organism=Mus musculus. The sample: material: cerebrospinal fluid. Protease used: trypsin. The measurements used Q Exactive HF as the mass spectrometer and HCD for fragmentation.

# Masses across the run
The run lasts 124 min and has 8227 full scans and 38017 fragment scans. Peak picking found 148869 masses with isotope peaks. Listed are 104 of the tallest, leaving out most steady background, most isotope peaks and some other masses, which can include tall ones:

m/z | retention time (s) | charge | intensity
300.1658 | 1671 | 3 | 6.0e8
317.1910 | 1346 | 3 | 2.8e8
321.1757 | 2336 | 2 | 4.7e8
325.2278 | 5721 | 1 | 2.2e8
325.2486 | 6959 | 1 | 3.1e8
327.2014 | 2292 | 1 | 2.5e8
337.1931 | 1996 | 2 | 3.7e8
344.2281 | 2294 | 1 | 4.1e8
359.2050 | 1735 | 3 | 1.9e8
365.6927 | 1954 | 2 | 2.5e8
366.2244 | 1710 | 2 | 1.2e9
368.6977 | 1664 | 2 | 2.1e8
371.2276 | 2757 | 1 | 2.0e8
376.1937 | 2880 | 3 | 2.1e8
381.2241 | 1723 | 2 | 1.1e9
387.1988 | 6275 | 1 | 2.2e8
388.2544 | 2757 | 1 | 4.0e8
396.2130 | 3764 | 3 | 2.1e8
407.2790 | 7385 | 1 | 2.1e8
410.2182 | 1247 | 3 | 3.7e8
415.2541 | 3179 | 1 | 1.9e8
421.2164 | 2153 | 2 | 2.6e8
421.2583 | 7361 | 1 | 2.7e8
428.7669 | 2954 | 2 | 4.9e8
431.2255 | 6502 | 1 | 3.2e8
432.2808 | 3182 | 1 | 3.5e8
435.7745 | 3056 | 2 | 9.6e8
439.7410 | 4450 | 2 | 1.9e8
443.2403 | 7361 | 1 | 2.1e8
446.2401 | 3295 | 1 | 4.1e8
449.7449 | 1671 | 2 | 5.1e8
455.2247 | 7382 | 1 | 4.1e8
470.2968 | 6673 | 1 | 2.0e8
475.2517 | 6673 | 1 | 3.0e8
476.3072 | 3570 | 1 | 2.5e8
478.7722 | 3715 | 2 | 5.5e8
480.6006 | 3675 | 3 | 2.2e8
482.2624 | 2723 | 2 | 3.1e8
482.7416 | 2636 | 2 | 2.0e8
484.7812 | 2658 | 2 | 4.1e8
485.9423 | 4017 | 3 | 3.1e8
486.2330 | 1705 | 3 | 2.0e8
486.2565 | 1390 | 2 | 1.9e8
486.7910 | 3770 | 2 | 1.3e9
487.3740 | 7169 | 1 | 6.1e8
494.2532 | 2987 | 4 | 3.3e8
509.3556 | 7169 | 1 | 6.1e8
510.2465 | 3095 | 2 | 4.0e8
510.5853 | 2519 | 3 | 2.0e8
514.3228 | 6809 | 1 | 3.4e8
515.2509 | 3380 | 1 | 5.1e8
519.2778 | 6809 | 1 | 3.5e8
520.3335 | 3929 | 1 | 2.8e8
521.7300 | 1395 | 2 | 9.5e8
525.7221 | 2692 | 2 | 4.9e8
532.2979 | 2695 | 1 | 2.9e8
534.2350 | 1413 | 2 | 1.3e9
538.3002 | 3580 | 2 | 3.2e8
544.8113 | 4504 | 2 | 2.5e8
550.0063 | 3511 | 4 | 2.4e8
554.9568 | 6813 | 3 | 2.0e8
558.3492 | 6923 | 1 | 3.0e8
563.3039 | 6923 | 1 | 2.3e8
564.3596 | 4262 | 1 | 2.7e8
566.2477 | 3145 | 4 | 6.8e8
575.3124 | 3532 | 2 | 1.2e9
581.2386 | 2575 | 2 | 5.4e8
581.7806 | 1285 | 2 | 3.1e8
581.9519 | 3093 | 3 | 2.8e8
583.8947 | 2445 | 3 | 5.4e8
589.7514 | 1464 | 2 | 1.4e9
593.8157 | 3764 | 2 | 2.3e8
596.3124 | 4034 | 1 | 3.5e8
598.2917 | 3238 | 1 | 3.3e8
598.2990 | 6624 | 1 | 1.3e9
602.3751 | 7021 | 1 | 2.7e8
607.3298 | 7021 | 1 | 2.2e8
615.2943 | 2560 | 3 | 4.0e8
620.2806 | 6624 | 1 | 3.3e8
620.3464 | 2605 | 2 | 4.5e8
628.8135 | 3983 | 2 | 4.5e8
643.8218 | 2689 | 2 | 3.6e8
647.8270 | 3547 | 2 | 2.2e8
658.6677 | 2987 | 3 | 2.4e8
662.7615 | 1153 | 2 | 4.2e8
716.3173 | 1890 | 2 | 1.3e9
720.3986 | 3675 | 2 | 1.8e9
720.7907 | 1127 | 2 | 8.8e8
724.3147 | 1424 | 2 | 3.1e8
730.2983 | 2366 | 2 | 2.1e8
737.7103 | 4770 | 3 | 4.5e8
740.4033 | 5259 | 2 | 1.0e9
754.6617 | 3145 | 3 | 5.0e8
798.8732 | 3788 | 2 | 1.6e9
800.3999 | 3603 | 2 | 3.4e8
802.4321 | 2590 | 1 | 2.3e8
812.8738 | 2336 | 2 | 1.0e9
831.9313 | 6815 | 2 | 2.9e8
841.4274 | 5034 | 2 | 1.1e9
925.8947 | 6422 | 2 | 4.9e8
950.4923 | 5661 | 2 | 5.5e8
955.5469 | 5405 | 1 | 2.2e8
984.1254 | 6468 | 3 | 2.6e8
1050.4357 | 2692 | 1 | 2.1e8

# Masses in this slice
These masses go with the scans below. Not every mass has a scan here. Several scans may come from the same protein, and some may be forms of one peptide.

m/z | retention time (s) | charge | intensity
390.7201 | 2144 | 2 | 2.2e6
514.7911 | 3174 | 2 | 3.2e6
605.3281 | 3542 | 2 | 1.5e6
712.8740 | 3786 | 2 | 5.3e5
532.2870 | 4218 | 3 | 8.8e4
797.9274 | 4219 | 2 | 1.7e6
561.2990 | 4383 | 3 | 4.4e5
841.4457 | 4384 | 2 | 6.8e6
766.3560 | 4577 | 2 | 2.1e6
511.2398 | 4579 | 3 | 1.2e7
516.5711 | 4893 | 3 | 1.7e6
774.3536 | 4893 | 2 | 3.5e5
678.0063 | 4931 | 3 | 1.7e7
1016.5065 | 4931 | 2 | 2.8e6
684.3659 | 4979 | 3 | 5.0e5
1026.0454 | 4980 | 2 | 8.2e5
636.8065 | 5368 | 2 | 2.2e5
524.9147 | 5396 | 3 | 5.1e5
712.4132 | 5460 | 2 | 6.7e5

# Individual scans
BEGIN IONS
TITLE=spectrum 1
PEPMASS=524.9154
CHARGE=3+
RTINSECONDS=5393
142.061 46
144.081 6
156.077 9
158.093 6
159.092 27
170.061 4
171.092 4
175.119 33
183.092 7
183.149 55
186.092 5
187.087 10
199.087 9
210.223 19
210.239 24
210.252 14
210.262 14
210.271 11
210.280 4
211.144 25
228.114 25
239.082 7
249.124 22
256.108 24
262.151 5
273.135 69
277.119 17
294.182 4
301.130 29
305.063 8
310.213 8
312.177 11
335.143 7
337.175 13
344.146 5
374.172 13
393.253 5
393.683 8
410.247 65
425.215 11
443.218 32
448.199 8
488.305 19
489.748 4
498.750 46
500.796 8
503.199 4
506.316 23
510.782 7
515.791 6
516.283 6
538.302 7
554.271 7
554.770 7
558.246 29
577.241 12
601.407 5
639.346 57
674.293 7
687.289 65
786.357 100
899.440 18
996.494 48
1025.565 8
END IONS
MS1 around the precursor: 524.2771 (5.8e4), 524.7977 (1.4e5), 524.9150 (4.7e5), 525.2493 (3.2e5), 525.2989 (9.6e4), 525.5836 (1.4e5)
Top candidate: (cam)-GWFEPIVEDMHR, favoured, 70%
Protein: Apolipoprotein E (Apoe, P08226), if the peptide is right
What each peak is:
158.093 → y1-NH3
159.092 → Imm-W
175.119 → y1
183.149 → int(PI-CO)
211.144 → int(PI)
249.124 → int(FE-CO)
273.135 → a2
277.119 → int(FE)
301.130 → b2
310.213 → int(PIV)
312.177 → y2
335.143 → y5-H2O++
344.146 → y5++
374.172 → int(FEP)
393.683 → y6++
443.218 → y3
448.199 → b3
489.748 → y8-H2O++
498.750 → y8++
554.271 → y9-H2O++
554.770 → y9-H2O++ isotope
558.246 → y4
577.241 → b4
674.293 → b5
687.289 → y5
786.357 → y6
899.440 → y7
996.494 → y8

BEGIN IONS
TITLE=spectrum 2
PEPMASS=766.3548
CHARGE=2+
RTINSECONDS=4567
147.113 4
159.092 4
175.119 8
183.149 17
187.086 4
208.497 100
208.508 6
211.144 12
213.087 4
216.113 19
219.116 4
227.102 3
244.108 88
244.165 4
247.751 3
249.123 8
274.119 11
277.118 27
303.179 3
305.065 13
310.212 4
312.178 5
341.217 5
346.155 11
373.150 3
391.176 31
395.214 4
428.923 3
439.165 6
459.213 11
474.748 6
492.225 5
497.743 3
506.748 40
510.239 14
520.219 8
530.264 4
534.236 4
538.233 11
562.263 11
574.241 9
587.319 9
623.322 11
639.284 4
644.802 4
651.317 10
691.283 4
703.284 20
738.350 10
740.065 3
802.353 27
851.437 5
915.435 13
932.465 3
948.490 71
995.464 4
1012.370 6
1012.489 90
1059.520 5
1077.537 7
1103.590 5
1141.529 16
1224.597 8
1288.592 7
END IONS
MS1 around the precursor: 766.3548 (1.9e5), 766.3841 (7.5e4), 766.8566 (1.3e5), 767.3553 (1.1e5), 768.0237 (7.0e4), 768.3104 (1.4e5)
Top candidate: GWFEPIVEDM(ox)HR, secure, 99%
Protein: Apolipoprotein E (Apoe, P08226)
What each peak is:
159.092 → Imm-W
175.119 → y1
183.149 → int(PI-CO)
211.144 → int(PI)
216.113 → a2
227.102 → int(EP)
244.108 → b2
249.123 → int(FE-CO)
277.118 → int(FE)
310.212 → int(PIV)
312.178 → y2
391.176 → b3
395.214 → y3-CH4SO
459.213 → y3
474.748 → y8-CH4SO++
492.225 → a4
497.743 → y8-H2O++
506.748 → y8++
510.239 → y4-CH4SO
520.219 → b4
562.263 → y9-H2O++
574.241 → y4
639.284 → y5-CH4SO
644.802 → y10++
703.284 → y5
738.350 → y6-CH4SO
802.353 → y6
851.437 → y7-CH4SO
915.435 → y7
948.490 → y8-CH4SO
995.464 → y8-NH3
1012.489 → y8
1077.537 → y9-CH4SO
1141.529 → y9
1224.597 → y10-CH4SO
1288.592 → y10

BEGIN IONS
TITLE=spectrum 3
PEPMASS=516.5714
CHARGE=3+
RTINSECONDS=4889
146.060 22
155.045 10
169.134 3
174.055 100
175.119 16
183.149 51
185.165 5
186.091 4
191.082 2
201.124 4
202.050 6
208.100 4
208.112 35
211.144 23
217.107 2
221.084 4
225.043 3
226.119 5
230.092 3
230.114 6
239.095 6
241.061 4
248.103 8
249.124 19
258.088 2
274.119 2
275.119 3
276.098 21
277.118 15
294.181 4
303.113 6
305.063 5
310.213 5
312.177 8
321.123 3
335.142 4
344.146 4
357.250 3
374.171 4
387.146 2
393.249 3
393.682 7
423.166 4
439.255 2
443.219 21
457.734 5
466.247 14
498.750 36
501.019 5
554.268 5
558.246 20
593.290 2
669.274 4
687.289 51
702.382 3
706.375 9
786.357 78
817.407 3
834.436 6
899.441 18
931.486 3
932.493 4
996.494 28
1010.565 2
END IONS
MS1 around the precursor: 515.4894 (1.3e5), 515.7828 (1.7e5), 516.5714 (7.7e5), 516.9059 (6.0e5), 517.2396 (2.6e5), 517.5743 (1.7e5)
Top candidate: GW(diox)FEPIVEDMHR, probable, 90%
Protein: Apolipoprotein E (Apoe, P08226)
What each peak is:
175.119 → y1
183.149 → int(PI-CO)
211.144 → int(PI)
248.103 → a2
249.124 → int(FE-CO)
258.088 → b2-H2O
276.098 → b2
277.118 → int(FE)
310.213 → int(PIV)
312.177 → y2
335.142 → y5-H2O++
344.146 → y5++
374.171 → int(FEP)
393.682 → y6++
423.166 → b3
439.255 → int(EPIV)
443.219 → y3
498.750 → y8++
554.268 → y9-H2O++
558.246 → y4
669.274 → y5-H2O
687.289 → y5
786.357 → y6
899.441 → y7
996.494 → y8

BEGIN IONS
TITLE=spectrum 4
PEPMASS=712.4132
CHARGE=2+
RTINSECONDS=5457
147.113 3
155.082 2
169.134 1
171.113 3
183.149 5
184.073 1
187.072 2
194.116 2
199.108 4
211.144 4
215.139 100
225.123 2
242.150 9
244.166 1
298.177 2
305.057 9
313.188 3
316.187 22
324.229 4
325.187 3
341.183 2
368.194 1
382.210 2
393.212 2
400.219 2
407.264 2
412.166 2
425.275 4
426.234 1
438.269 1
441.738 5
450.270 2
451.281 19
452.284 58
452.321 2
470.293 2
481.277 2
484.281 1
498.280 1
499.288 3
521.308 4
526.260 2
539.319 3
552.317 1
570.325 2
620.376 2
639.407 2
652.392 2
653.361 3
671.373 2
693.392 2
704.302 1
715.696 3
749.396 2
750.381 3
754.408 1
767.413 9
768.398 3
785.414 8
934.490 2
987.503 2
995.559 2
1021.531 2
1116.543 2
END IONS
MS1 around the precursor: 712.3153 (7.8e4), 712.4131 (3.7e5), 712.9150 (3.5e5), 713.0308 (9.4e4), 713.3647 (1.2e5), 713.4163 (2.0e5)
Top candidate: IQASVATNPIITPV, secure, 99%
Protein: Apolipoprotein E (Apoe, P08226)
What each peak is:
171.113 → int(VA)
183.149 → int(PI-CO)
199.108 → int(TP)
211.144 → int(PI)
215.139 → y2
225.123 → b2-NH3
242.150 → b2
298.177 → y3-H2O
313.188 → b3
316.187 → y3
324.229 → int(PII)
325.187 → int(NPI)
382.210 → b4-H2O
400.219 → b4
425.275 → int(PIIT)
426.234 → int(TNPI)
438.269 → int(NPII)
481.277 → b5-H2O
499.288 → b5
552.317 → b6-H2O
570.325 → b6
639.407 → y6
653.361 → b7-H2O
671.373 → b7
785.414 → b8
995.559 → b10

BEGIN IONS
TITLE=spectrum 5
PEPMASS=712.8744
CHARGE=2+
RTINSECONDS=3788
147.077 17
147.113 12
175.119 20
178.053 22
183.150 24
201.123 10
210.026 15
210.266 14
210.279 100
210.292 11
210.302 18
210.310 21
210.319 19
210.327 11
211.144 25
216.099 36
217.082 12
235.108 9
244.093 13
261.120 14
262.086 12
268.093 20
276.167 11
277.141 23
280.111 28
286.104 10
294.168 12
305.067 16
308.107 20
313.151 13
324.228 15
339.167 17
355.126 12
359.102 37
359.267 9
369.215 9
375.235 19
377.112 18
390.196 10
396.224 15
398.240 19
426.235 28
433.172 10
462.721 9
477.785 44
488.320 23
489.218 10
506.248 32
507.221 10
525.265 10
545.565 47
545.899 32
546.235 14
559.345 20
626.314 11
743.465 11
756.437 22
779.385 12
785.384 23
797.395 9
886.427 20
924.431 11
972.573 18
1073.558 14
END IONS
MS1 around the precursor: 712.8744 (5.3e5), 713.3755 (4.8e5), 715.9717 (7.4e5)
Top candidate: TNPIITPVAQENQ, probable, 90%
Protein: Apolipoprotein E (Apoe, P08226)
What each peak is:
147.077 → y1
216.099 → b2
244.093 → y2-NH3
261.120 → y2
313.151 → b3
398.240 → a4
426.235 → b4
785.384 → y7
886.427 → y8

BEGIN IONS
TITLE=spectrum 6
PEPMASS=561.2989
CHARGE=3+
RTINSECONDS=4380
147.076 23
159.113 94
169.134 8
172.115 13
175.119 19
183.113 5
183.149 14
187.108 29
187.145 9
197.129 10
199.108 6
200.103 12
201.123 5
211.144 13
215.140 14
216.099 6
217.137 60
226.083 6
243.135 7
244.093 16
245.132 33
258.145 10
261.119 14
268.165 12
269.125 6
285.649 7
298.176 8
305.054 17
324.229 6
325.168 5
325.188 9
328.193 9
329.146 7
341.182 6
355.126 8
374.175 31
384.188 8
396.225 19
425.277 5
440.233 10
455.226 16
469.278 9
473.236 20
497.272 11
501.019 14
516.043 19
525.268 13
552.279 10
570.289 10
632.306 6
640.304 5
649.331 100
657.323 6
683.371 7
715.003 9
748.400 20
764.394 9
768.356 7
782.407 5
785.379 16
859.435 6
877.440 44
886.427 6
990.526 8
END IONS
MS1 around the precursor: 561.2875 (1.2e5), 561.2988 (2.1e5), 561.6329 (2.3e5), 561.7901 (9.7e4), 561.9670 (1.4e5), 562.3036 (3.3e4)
Against scan 5, the neutral mass is about 257.14 Da heavier. Shared peaks include scan 5's y1, y2, y7 and y8. Moved by the same mass: scan 5's b2 to 473.236 (b5 here), b3 to 570.289 (b6 here), b4 to 683.371 (b7 here).
Top candidate: SVATNPIITPVAQENQ, secure, 99%
Protein: Apolipoprotein E (Apoe, P08226)
What each peak is:
147.076 → y1
159.113 → a2
187.108 → b2
244.093 → y2-NH3
258.145 → b3
261.119 → y2
268.165 → int(PVA)
298.176 → int(TPV)
324.229 → int(PII)
325.188 → int(NPI)
329.146 → int(AQE)
341.182 → b4-H2O
384.188 → int(ATNP)
396.225 → int(PVAQ)
425.277 → int(PIIT)
455.226 → b5-H2O
473.236 → b5
525.268 → int(PVAQE)
552.279 → b6-H2O
570.289 → b6
683.371 → b7
768.356 → y7-NH3
785.379 → y7
886.427 → y8

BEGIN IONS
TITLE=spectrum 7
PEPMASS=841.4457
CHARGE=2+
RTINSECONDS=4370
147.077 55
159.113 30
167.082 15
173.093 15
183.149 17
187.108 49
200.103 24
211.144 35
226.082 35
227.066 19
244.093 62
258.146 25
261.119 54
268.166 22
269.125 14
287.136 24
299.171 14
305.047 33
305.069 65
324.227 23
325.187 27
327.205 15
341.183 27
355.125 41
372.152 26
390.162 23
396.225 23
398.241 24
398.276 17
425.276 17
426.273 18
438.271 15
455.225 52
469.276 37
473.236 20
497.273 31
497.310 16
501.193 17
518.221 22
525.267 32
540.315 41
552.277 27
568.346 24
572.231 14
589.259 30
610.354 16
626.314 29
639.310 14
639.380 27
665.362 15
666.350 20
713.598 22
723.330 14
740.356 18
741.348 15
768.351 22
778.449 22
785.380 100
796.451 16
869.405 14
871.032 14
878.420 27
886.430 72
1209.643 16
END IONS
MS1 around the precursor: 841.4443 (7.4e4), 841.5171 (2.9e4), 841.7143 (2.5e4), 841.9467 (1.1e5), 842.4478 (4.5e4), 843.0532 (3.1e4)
The same neutral mass as scan 6, in a different charge state and at about the same time. Shared peaks include scan 6's b2, b3, b5, y1, y2, y7 and y8.
Top candidate: SVATNPIITPVAQENQ, secure, 99%
Protein: Apolipoprotein E (Apoe, P08226)
What each peak is:
147.077 → y1
159.113 → a2
173.093 → int(AT)
183.149 → int(PI-CO)
187.108 → b2
200.103 → int(AQ)
211.144 → int(PI)
244.093 → y2-NH3
258.146 → b3
261.119 → y2
268.166 → int(PVA)
269.125 → int(ATN-H2O)
287.136 → int(ATN)
299.171 → int(VAQ)
324.227 → int(PII)
325.187 → int(NPI)
341.183 → b4-H2O
372.152 → y3-H2O
390.162 → y3
396.225 → int(PVAQ)
425.276 → int(PIIT)
438.271 → int(NPII)
455.225 → b5-H2O
473.236 → b5
501.193 → y4-NH3
518.221 → y4
525.267 → int(PVAQE)
552.277 → b6-H2O
572.231 → y5-NH3
589.259 → y5
639.310 → int(PVAQEN)
665.362 → b7-H2O
666.350 → b7-NH3
768.351 → y7-NH3
778.449 → b8-H2O
785.380 → y7
796.451 → b8
869.405 → y8-NH3
886.430 → y8
1209.643 → y11

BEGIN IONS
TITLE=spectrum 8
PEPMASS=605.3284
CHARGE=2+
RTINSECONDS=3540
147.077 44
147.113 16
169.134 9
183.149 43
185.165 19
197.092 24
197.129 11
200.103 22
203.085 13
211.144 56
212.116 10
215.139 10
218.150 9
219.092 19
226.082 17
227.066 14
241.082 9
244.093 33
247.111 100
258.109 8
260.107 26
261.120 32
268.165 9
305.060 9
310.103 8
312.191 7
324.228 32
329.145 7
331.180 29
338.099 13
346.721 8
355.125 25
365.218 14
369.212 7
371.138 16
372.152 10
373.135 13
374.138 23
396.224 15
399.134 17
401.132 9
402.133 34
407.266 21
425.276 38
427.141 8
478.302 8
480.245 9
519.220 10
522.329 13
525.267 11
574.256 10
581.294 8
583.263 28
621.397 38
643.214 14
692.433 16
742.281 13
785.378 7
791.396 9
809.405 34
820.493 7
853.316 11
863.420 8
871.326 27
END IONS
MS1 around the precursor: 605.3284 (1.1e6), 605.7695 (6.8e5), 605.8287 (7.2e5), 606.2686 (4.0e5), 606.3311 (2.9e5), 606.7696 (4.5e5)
Relative to scan 5, the neutral mass is about 215.09 Da lighter. Shared peaks include that scan's y1, y2 and y7. Shifted by that mass: that scan's b4 to 211.144 (b2 here).
Top candidate: PIITPVAQENQ, secure, 99%
Protein: Apolipoprotein E (Apoe, P08226)
What each peak is:
147.077 → y1
183.149 → a2
211.144 → b2
244.093 → y2-NH3
261.120 → y2
268.165 → int(PVA)
312.191 → int(ITP)
324.228 → b3
329.145 → int(AQE)
369.212 → int(TPVA)
372.152 → y3-H2O
373.135 → y3-NH3
396.224 → int(PVAQ)
407.266 → b4-H2O
425.276 → b4
522.329 → b5
525.267 → int(PVAQE)
621.397 → b6
692.433 → b7
785.378 → y7
820.493 → b8

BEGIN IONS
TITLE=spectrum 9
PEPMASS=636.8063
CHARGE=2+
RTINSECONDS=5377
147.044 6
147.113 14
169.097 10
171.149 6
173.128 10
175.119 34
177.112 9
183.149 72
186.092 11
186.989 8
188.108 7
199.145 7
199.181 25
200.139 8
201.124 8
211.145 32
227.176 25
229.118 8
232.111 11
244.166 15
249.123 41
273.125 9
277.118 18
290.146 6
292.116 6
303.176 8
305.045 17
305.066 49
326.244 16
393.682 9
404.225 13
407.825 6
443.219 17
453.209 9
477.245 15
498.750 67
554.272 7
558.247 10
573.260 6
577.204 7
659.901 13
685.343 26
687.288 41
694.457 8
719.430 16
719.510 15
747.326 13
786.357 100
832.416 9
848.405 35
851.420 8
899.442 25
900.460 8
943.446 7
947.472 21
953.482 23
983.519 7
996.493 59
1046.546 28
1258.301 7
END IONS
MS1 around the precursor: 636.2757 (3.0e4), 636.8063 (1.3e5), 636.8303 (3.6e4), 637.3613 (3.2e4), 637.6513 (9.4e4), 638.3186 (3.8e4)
Compared with scan 3, the neutral mass is about 275.09 Da lighter. Shared peaks include scan 3's y3, y4, y5, y6, y6++, y7, y8 and y8++.
Top candidate: FEPIVEDMHR, secure, 99%
Protein: Apolipoprotein E (Apoe, P08226)
What each peak is:
175.119 → y1
249.123 → a2
277.118 → b2
393.682 → y6++
443.219 → y3
498.750 → y8++
554.272 → y9-H2O++
558.247 → y4
687.288 → y5
786.357 → y6
899.442 → y7
996.493 → y8

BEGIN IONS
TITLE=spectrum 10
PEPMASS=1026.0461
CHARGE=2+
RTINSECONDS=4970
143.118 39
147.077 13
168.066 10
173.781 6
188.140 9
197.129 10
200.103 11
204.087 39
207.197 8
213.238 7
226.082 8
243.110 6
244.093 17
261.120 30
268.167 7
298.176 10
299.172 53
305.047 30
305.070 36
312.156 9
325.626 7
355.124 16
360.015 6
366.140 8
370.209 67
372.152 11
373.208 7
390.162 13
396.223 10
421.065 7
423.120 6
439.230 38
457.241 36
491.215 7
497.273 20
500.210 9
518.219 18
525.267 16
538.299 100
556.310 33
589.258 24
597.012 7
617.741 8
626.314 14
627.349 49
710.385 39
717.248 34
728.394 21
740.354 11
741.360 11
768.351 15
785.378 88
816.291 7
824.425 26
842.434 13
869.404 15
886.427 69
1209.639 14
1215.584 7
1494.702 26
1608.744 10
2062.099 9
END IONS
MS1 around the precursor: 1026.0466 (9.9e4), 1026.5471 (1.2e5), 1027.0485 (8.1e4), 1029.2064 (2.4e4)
Relative to scan 7, this peptide measures about 369.20 Da heavier. Recurring here: scan 7's y1, y2, y3, y4, y5, y7, y8 and y11. Moved by the same mass: that scan's b2 to 556.310 (b5 here), b3 to 627.349 (b6 here), b5 to 842.434 (b8 here).
Top candidate: (cam)-IQASVATNPIITPVAQENQ, favoured, 75%
Protein: Apolipoprotein E (Apoe, P08226), if the peptide is right
What each peak is:
143.118 → a1
147.077 → y1
197.129 → int(PV)
200.103 → int(QA)
243.110 → y2-H2O
244.093 → y2-NH3
261.120 → y2
268.167 → int(PVA)
298.176 → int(TPV)
299.172 → b2
370.209 → b3
372.152 → y3-H2O
390.162 → y3
396.223 → int(PVAQ)
439.230 → b4-H2O
457.241 → b4
500.210 → y4-H2O
518.219 → y4
525.267 → int(PVAQE)
538.299 → b5-H2O
556.310 → b5
589.258 → y5
627.349 → b6
710.385 → b7-H2O
728.394 → b7
768.351 → y7-NH3
785.378 → y7
824.425 → b8-H2O
842.434 → b8
869.404 → y8-NH3
886.427 → y8
1209.639 → y11

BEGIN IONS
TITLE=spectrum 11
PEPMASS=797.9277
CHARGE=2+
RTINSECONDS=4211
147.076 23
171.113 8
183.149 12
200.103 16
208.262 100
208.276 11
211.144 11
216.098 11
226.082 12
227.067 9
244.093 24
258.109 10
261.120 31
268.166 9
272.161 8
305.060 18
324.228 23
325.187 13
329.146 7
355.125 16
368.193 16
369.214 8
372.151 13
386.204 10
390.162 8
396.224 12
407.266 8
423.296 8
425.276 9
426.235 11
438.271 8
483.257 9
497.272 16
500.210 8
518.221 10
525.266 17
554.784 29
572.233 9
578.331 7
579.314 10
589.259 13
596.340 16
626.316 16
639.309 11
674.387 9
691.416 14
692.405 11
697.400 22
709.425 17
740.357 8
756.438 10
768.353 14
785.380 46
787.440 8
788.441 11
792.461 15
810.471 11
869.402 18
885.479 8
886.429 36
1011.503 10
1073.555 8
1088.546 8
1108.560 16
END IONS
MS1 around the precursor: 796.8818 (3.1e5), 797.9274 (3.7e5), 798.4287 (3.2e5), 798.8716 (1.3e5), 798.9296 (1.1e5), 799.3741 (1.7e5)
Compared with scan 6, this peptide measures about 87.03 Da lighter. Shared peaks include scan 6's y1, y2, y7 and y8. Shifted by that mass: that scan's b3 to 171.113 (b2 here), b5 to 386.204 (b4 here), b6 to 483.257 (b5 here), b7 to 596.340 (b6 here).
Top candidate: VATNPIITPVAQENQ, secure, 99%
Protein: Apolipoprotein E (Apoe, P08226)
What each peak is:
147.076 → y1
171.113 → b2
183.149 → int(PI-CO)
200.103 → int(AQ)
211.144 → int(PI)
216.098 → int(TN)
244.093 → y2-NH3
258.109 → int(QE)
261.120 → y2
268.166 → int(PVA)
272.161 → b3
324.228 → int(PII)
325.187 → int(NPI)
329.146 → int(AQE)
368.193 → b4-H2O
369.214 → int(TPVA)
372.151 → y3-H2O
386.204 → b4
390.162 → y3
396.224 → int(PVAQ)
425.276 → int(PIIT)
426.235 → int(TNPI)
438.271 → int(NPII)
483.257 → b5
500.210 → y4-H2O
518.221 → y4
525.266 → int(PVAQE)
572.233 → y5-NH3
578.331 → b6-H2O
579.314 → b6-NH3
589.259 → y5
596.340 → b6
639.309 → int(PVAQEN)
691.416 → b7-H2O
692.405 → b7-NH3
709.425 → b7
768.353 → y7-NH3
785.380 → y7
792.461 → b8-H2O
810.471 → b8
869.402 → y8-NH3
886.429 → y8

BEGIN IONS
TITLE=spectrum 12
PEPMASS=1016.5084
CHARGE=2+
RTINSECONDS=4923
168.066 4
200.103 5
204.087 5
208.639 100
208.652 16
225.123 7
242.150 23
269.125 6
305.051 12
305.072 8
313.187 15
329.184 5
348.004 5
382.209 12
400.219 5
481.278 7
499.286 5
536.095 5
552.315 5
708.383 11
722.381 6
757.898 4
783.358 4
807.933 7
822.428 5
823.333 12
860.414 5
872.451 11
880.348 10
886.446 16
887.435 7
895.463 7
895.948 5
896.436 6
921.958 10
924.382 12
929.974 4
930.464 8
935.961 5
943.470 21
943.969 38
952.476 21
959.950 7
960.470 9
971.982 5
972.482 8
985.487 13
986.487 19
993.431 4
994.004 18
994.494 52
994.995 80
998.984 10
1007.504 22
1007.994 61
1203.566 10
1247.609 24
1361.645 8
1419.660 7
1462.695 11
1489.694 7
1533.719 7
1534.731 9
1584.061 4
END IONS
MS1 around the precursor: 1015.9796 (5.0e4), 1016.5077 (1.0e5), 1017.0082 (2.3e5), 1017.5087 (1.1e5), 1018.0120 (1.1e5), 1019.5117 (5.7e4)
Against scan 4, the neutral mass is about 608.19 Da heavier. Recurring here: scan 4's b2, b3, b4 and b5. Shifted by that mass: scan 4's y2 to 823.333 (y7 here), y3 to 924.382 (y8 here), y6 to 1247.609 (y11 here).
Top candidate: IQASVATNPIITPVAQENQ + a calcium ion in place of two protons (+37.947 Da) (site open), probable, 90%
Protein: Apolipoprotein E (Apoe, P08226)
What each peak is:
225.123 → b2-NH3
242.150 → b2
313.187 → b3
329.184 → int(ASVA)
382.209 → b4-H2O
400.219 → b4
481.278 → b5-H2O
499.286 → b5
552.315 → b6-H2O
823.333 → y7
924.382 → y8
1007.504 → p-H2O++
1007.994 → p-NH3++
1247.609 → y11
1361.645 → y12
1462.695 → y13
1533.719 → y14
1534.731 → y14 isotope

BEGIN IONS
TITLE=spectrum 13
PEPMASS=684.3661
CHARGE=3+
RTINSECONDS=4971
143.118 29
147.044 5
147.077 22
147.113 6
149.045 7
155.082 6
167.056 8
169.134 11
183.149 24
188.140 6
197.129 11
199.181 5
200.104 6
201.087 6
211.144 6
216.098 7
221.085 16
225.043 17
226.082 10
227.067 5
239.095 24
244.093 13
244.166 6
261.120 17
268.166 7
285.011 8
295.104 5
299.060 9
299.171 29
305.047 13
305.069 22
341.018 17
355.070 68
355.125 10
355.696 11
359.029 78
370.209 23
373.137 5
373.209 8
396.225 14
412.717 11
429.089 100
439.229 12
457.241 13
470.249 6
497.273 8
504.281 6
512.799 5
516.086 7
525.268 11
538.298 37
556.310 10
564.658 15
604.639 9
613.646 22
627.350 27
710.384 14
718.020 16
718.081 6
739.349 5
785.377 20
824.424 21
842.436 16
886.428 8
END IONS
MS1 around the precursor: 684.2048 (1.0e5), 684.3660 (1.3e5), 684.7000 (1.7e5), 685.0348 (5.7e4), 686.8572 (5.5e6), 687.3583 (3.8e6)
Compared with scan 7, this peptide measures about 369.20 Da heavier. Shared peaks include that scan's y1, y2, y7 and y8. Moved by the same mass: scan 7's b2 to 556.310 (b5 here), b3 to 627.350 (b6 here), b5 to 842.436 (b8 here).
Top candidate: (cam)-IQASVATNPIITPVAQENQ, favoured, 75%
Protein: Apolipoprotein E (Apoe, P08226), if the peptide is right
What each peak is:
143.118 → a1
147.077 → y1
244.093 → y2-NH3
261.120 → y2
268.166 → int(PVA)
299.171 → b2
370.209 → b3
373.137 → y3-NH3
396.225 → int(PVAQ)
439.229 → b4-H2O
457.241 → b4
525.268 → int(PVAQE)
538.298 → b5-H2O
556.310 → b5
627.350 → b6
710.384 → b7-H2O
785.377 → y7
824.424 → b8-H2O
842.436 → b8
886.428 → y8

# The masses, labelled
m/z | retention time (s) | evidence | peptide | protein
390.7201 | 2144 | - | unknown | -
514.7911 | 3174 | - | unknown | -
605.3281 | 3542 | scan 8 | PIITPVAQENQ | Apoe
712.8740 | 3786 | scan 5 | TNPIITPVAQENQ | Apoe
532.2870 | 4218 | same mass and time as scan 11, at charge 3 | VATNPIITPVAQENQ | Apoe
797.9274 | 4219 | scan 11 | VATNPIITPVAQENQ | Apoe
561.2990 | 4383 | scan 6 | SVATNPIITPVAQENQ | Apoe
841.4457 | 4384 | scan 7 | SVATNPIITPVAQENQ | Apoe
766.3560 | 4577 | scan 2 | GWFEPIVEDM(ox)HR | Apoe
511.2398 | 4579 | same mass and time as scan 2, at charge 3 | GWFEPIVEDM(ox)HR | Apoe
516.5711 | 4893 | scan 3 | GW(diox)FEPIVEDMHR | Apoe
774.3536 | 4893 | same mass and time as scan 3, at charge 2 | GW(diox)FEPIVEDMHR | Apoe
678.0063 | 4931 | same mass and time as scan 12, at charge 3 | IQASVATNPIITPVAQENQ with a calcium ion in place of two protons (+37.947 Da) (unlocalised) | Apoe
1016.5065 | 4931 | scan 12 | IQASVATNPIITPVAQENQ with a calcium ion in place of two protons (+37.947 Da); the site is not settled | Apoe
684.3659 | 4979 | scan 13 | (cam)-IQASVATNPIITPVAQENQ (uncertain) | Apoe, if the peptide is right
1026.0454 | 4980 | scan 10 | (cam)-IQASVATNPIITPVAQENQ (uncertain) | Apoe, if the peptide is right
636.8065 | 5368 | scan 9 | FEPIVEDMHR | Apoe
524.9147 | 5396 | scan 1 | (cam)-GWFEPIVEDMHR (uncertain) | Apoe, if the peptide is right
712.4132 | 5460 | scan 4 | IQASVATNPIITPV | Apoe

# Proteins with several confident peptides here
- Scans 2, 3, 4, 5, 6, 7, 8, 9, 11 and 12: 8 peptides of Apolipoprotein E (Apoe, P08226). These scans cover residues 273-284 and 293-311 of its 311 residues. Scans 1, 10 and 13 may belong here too.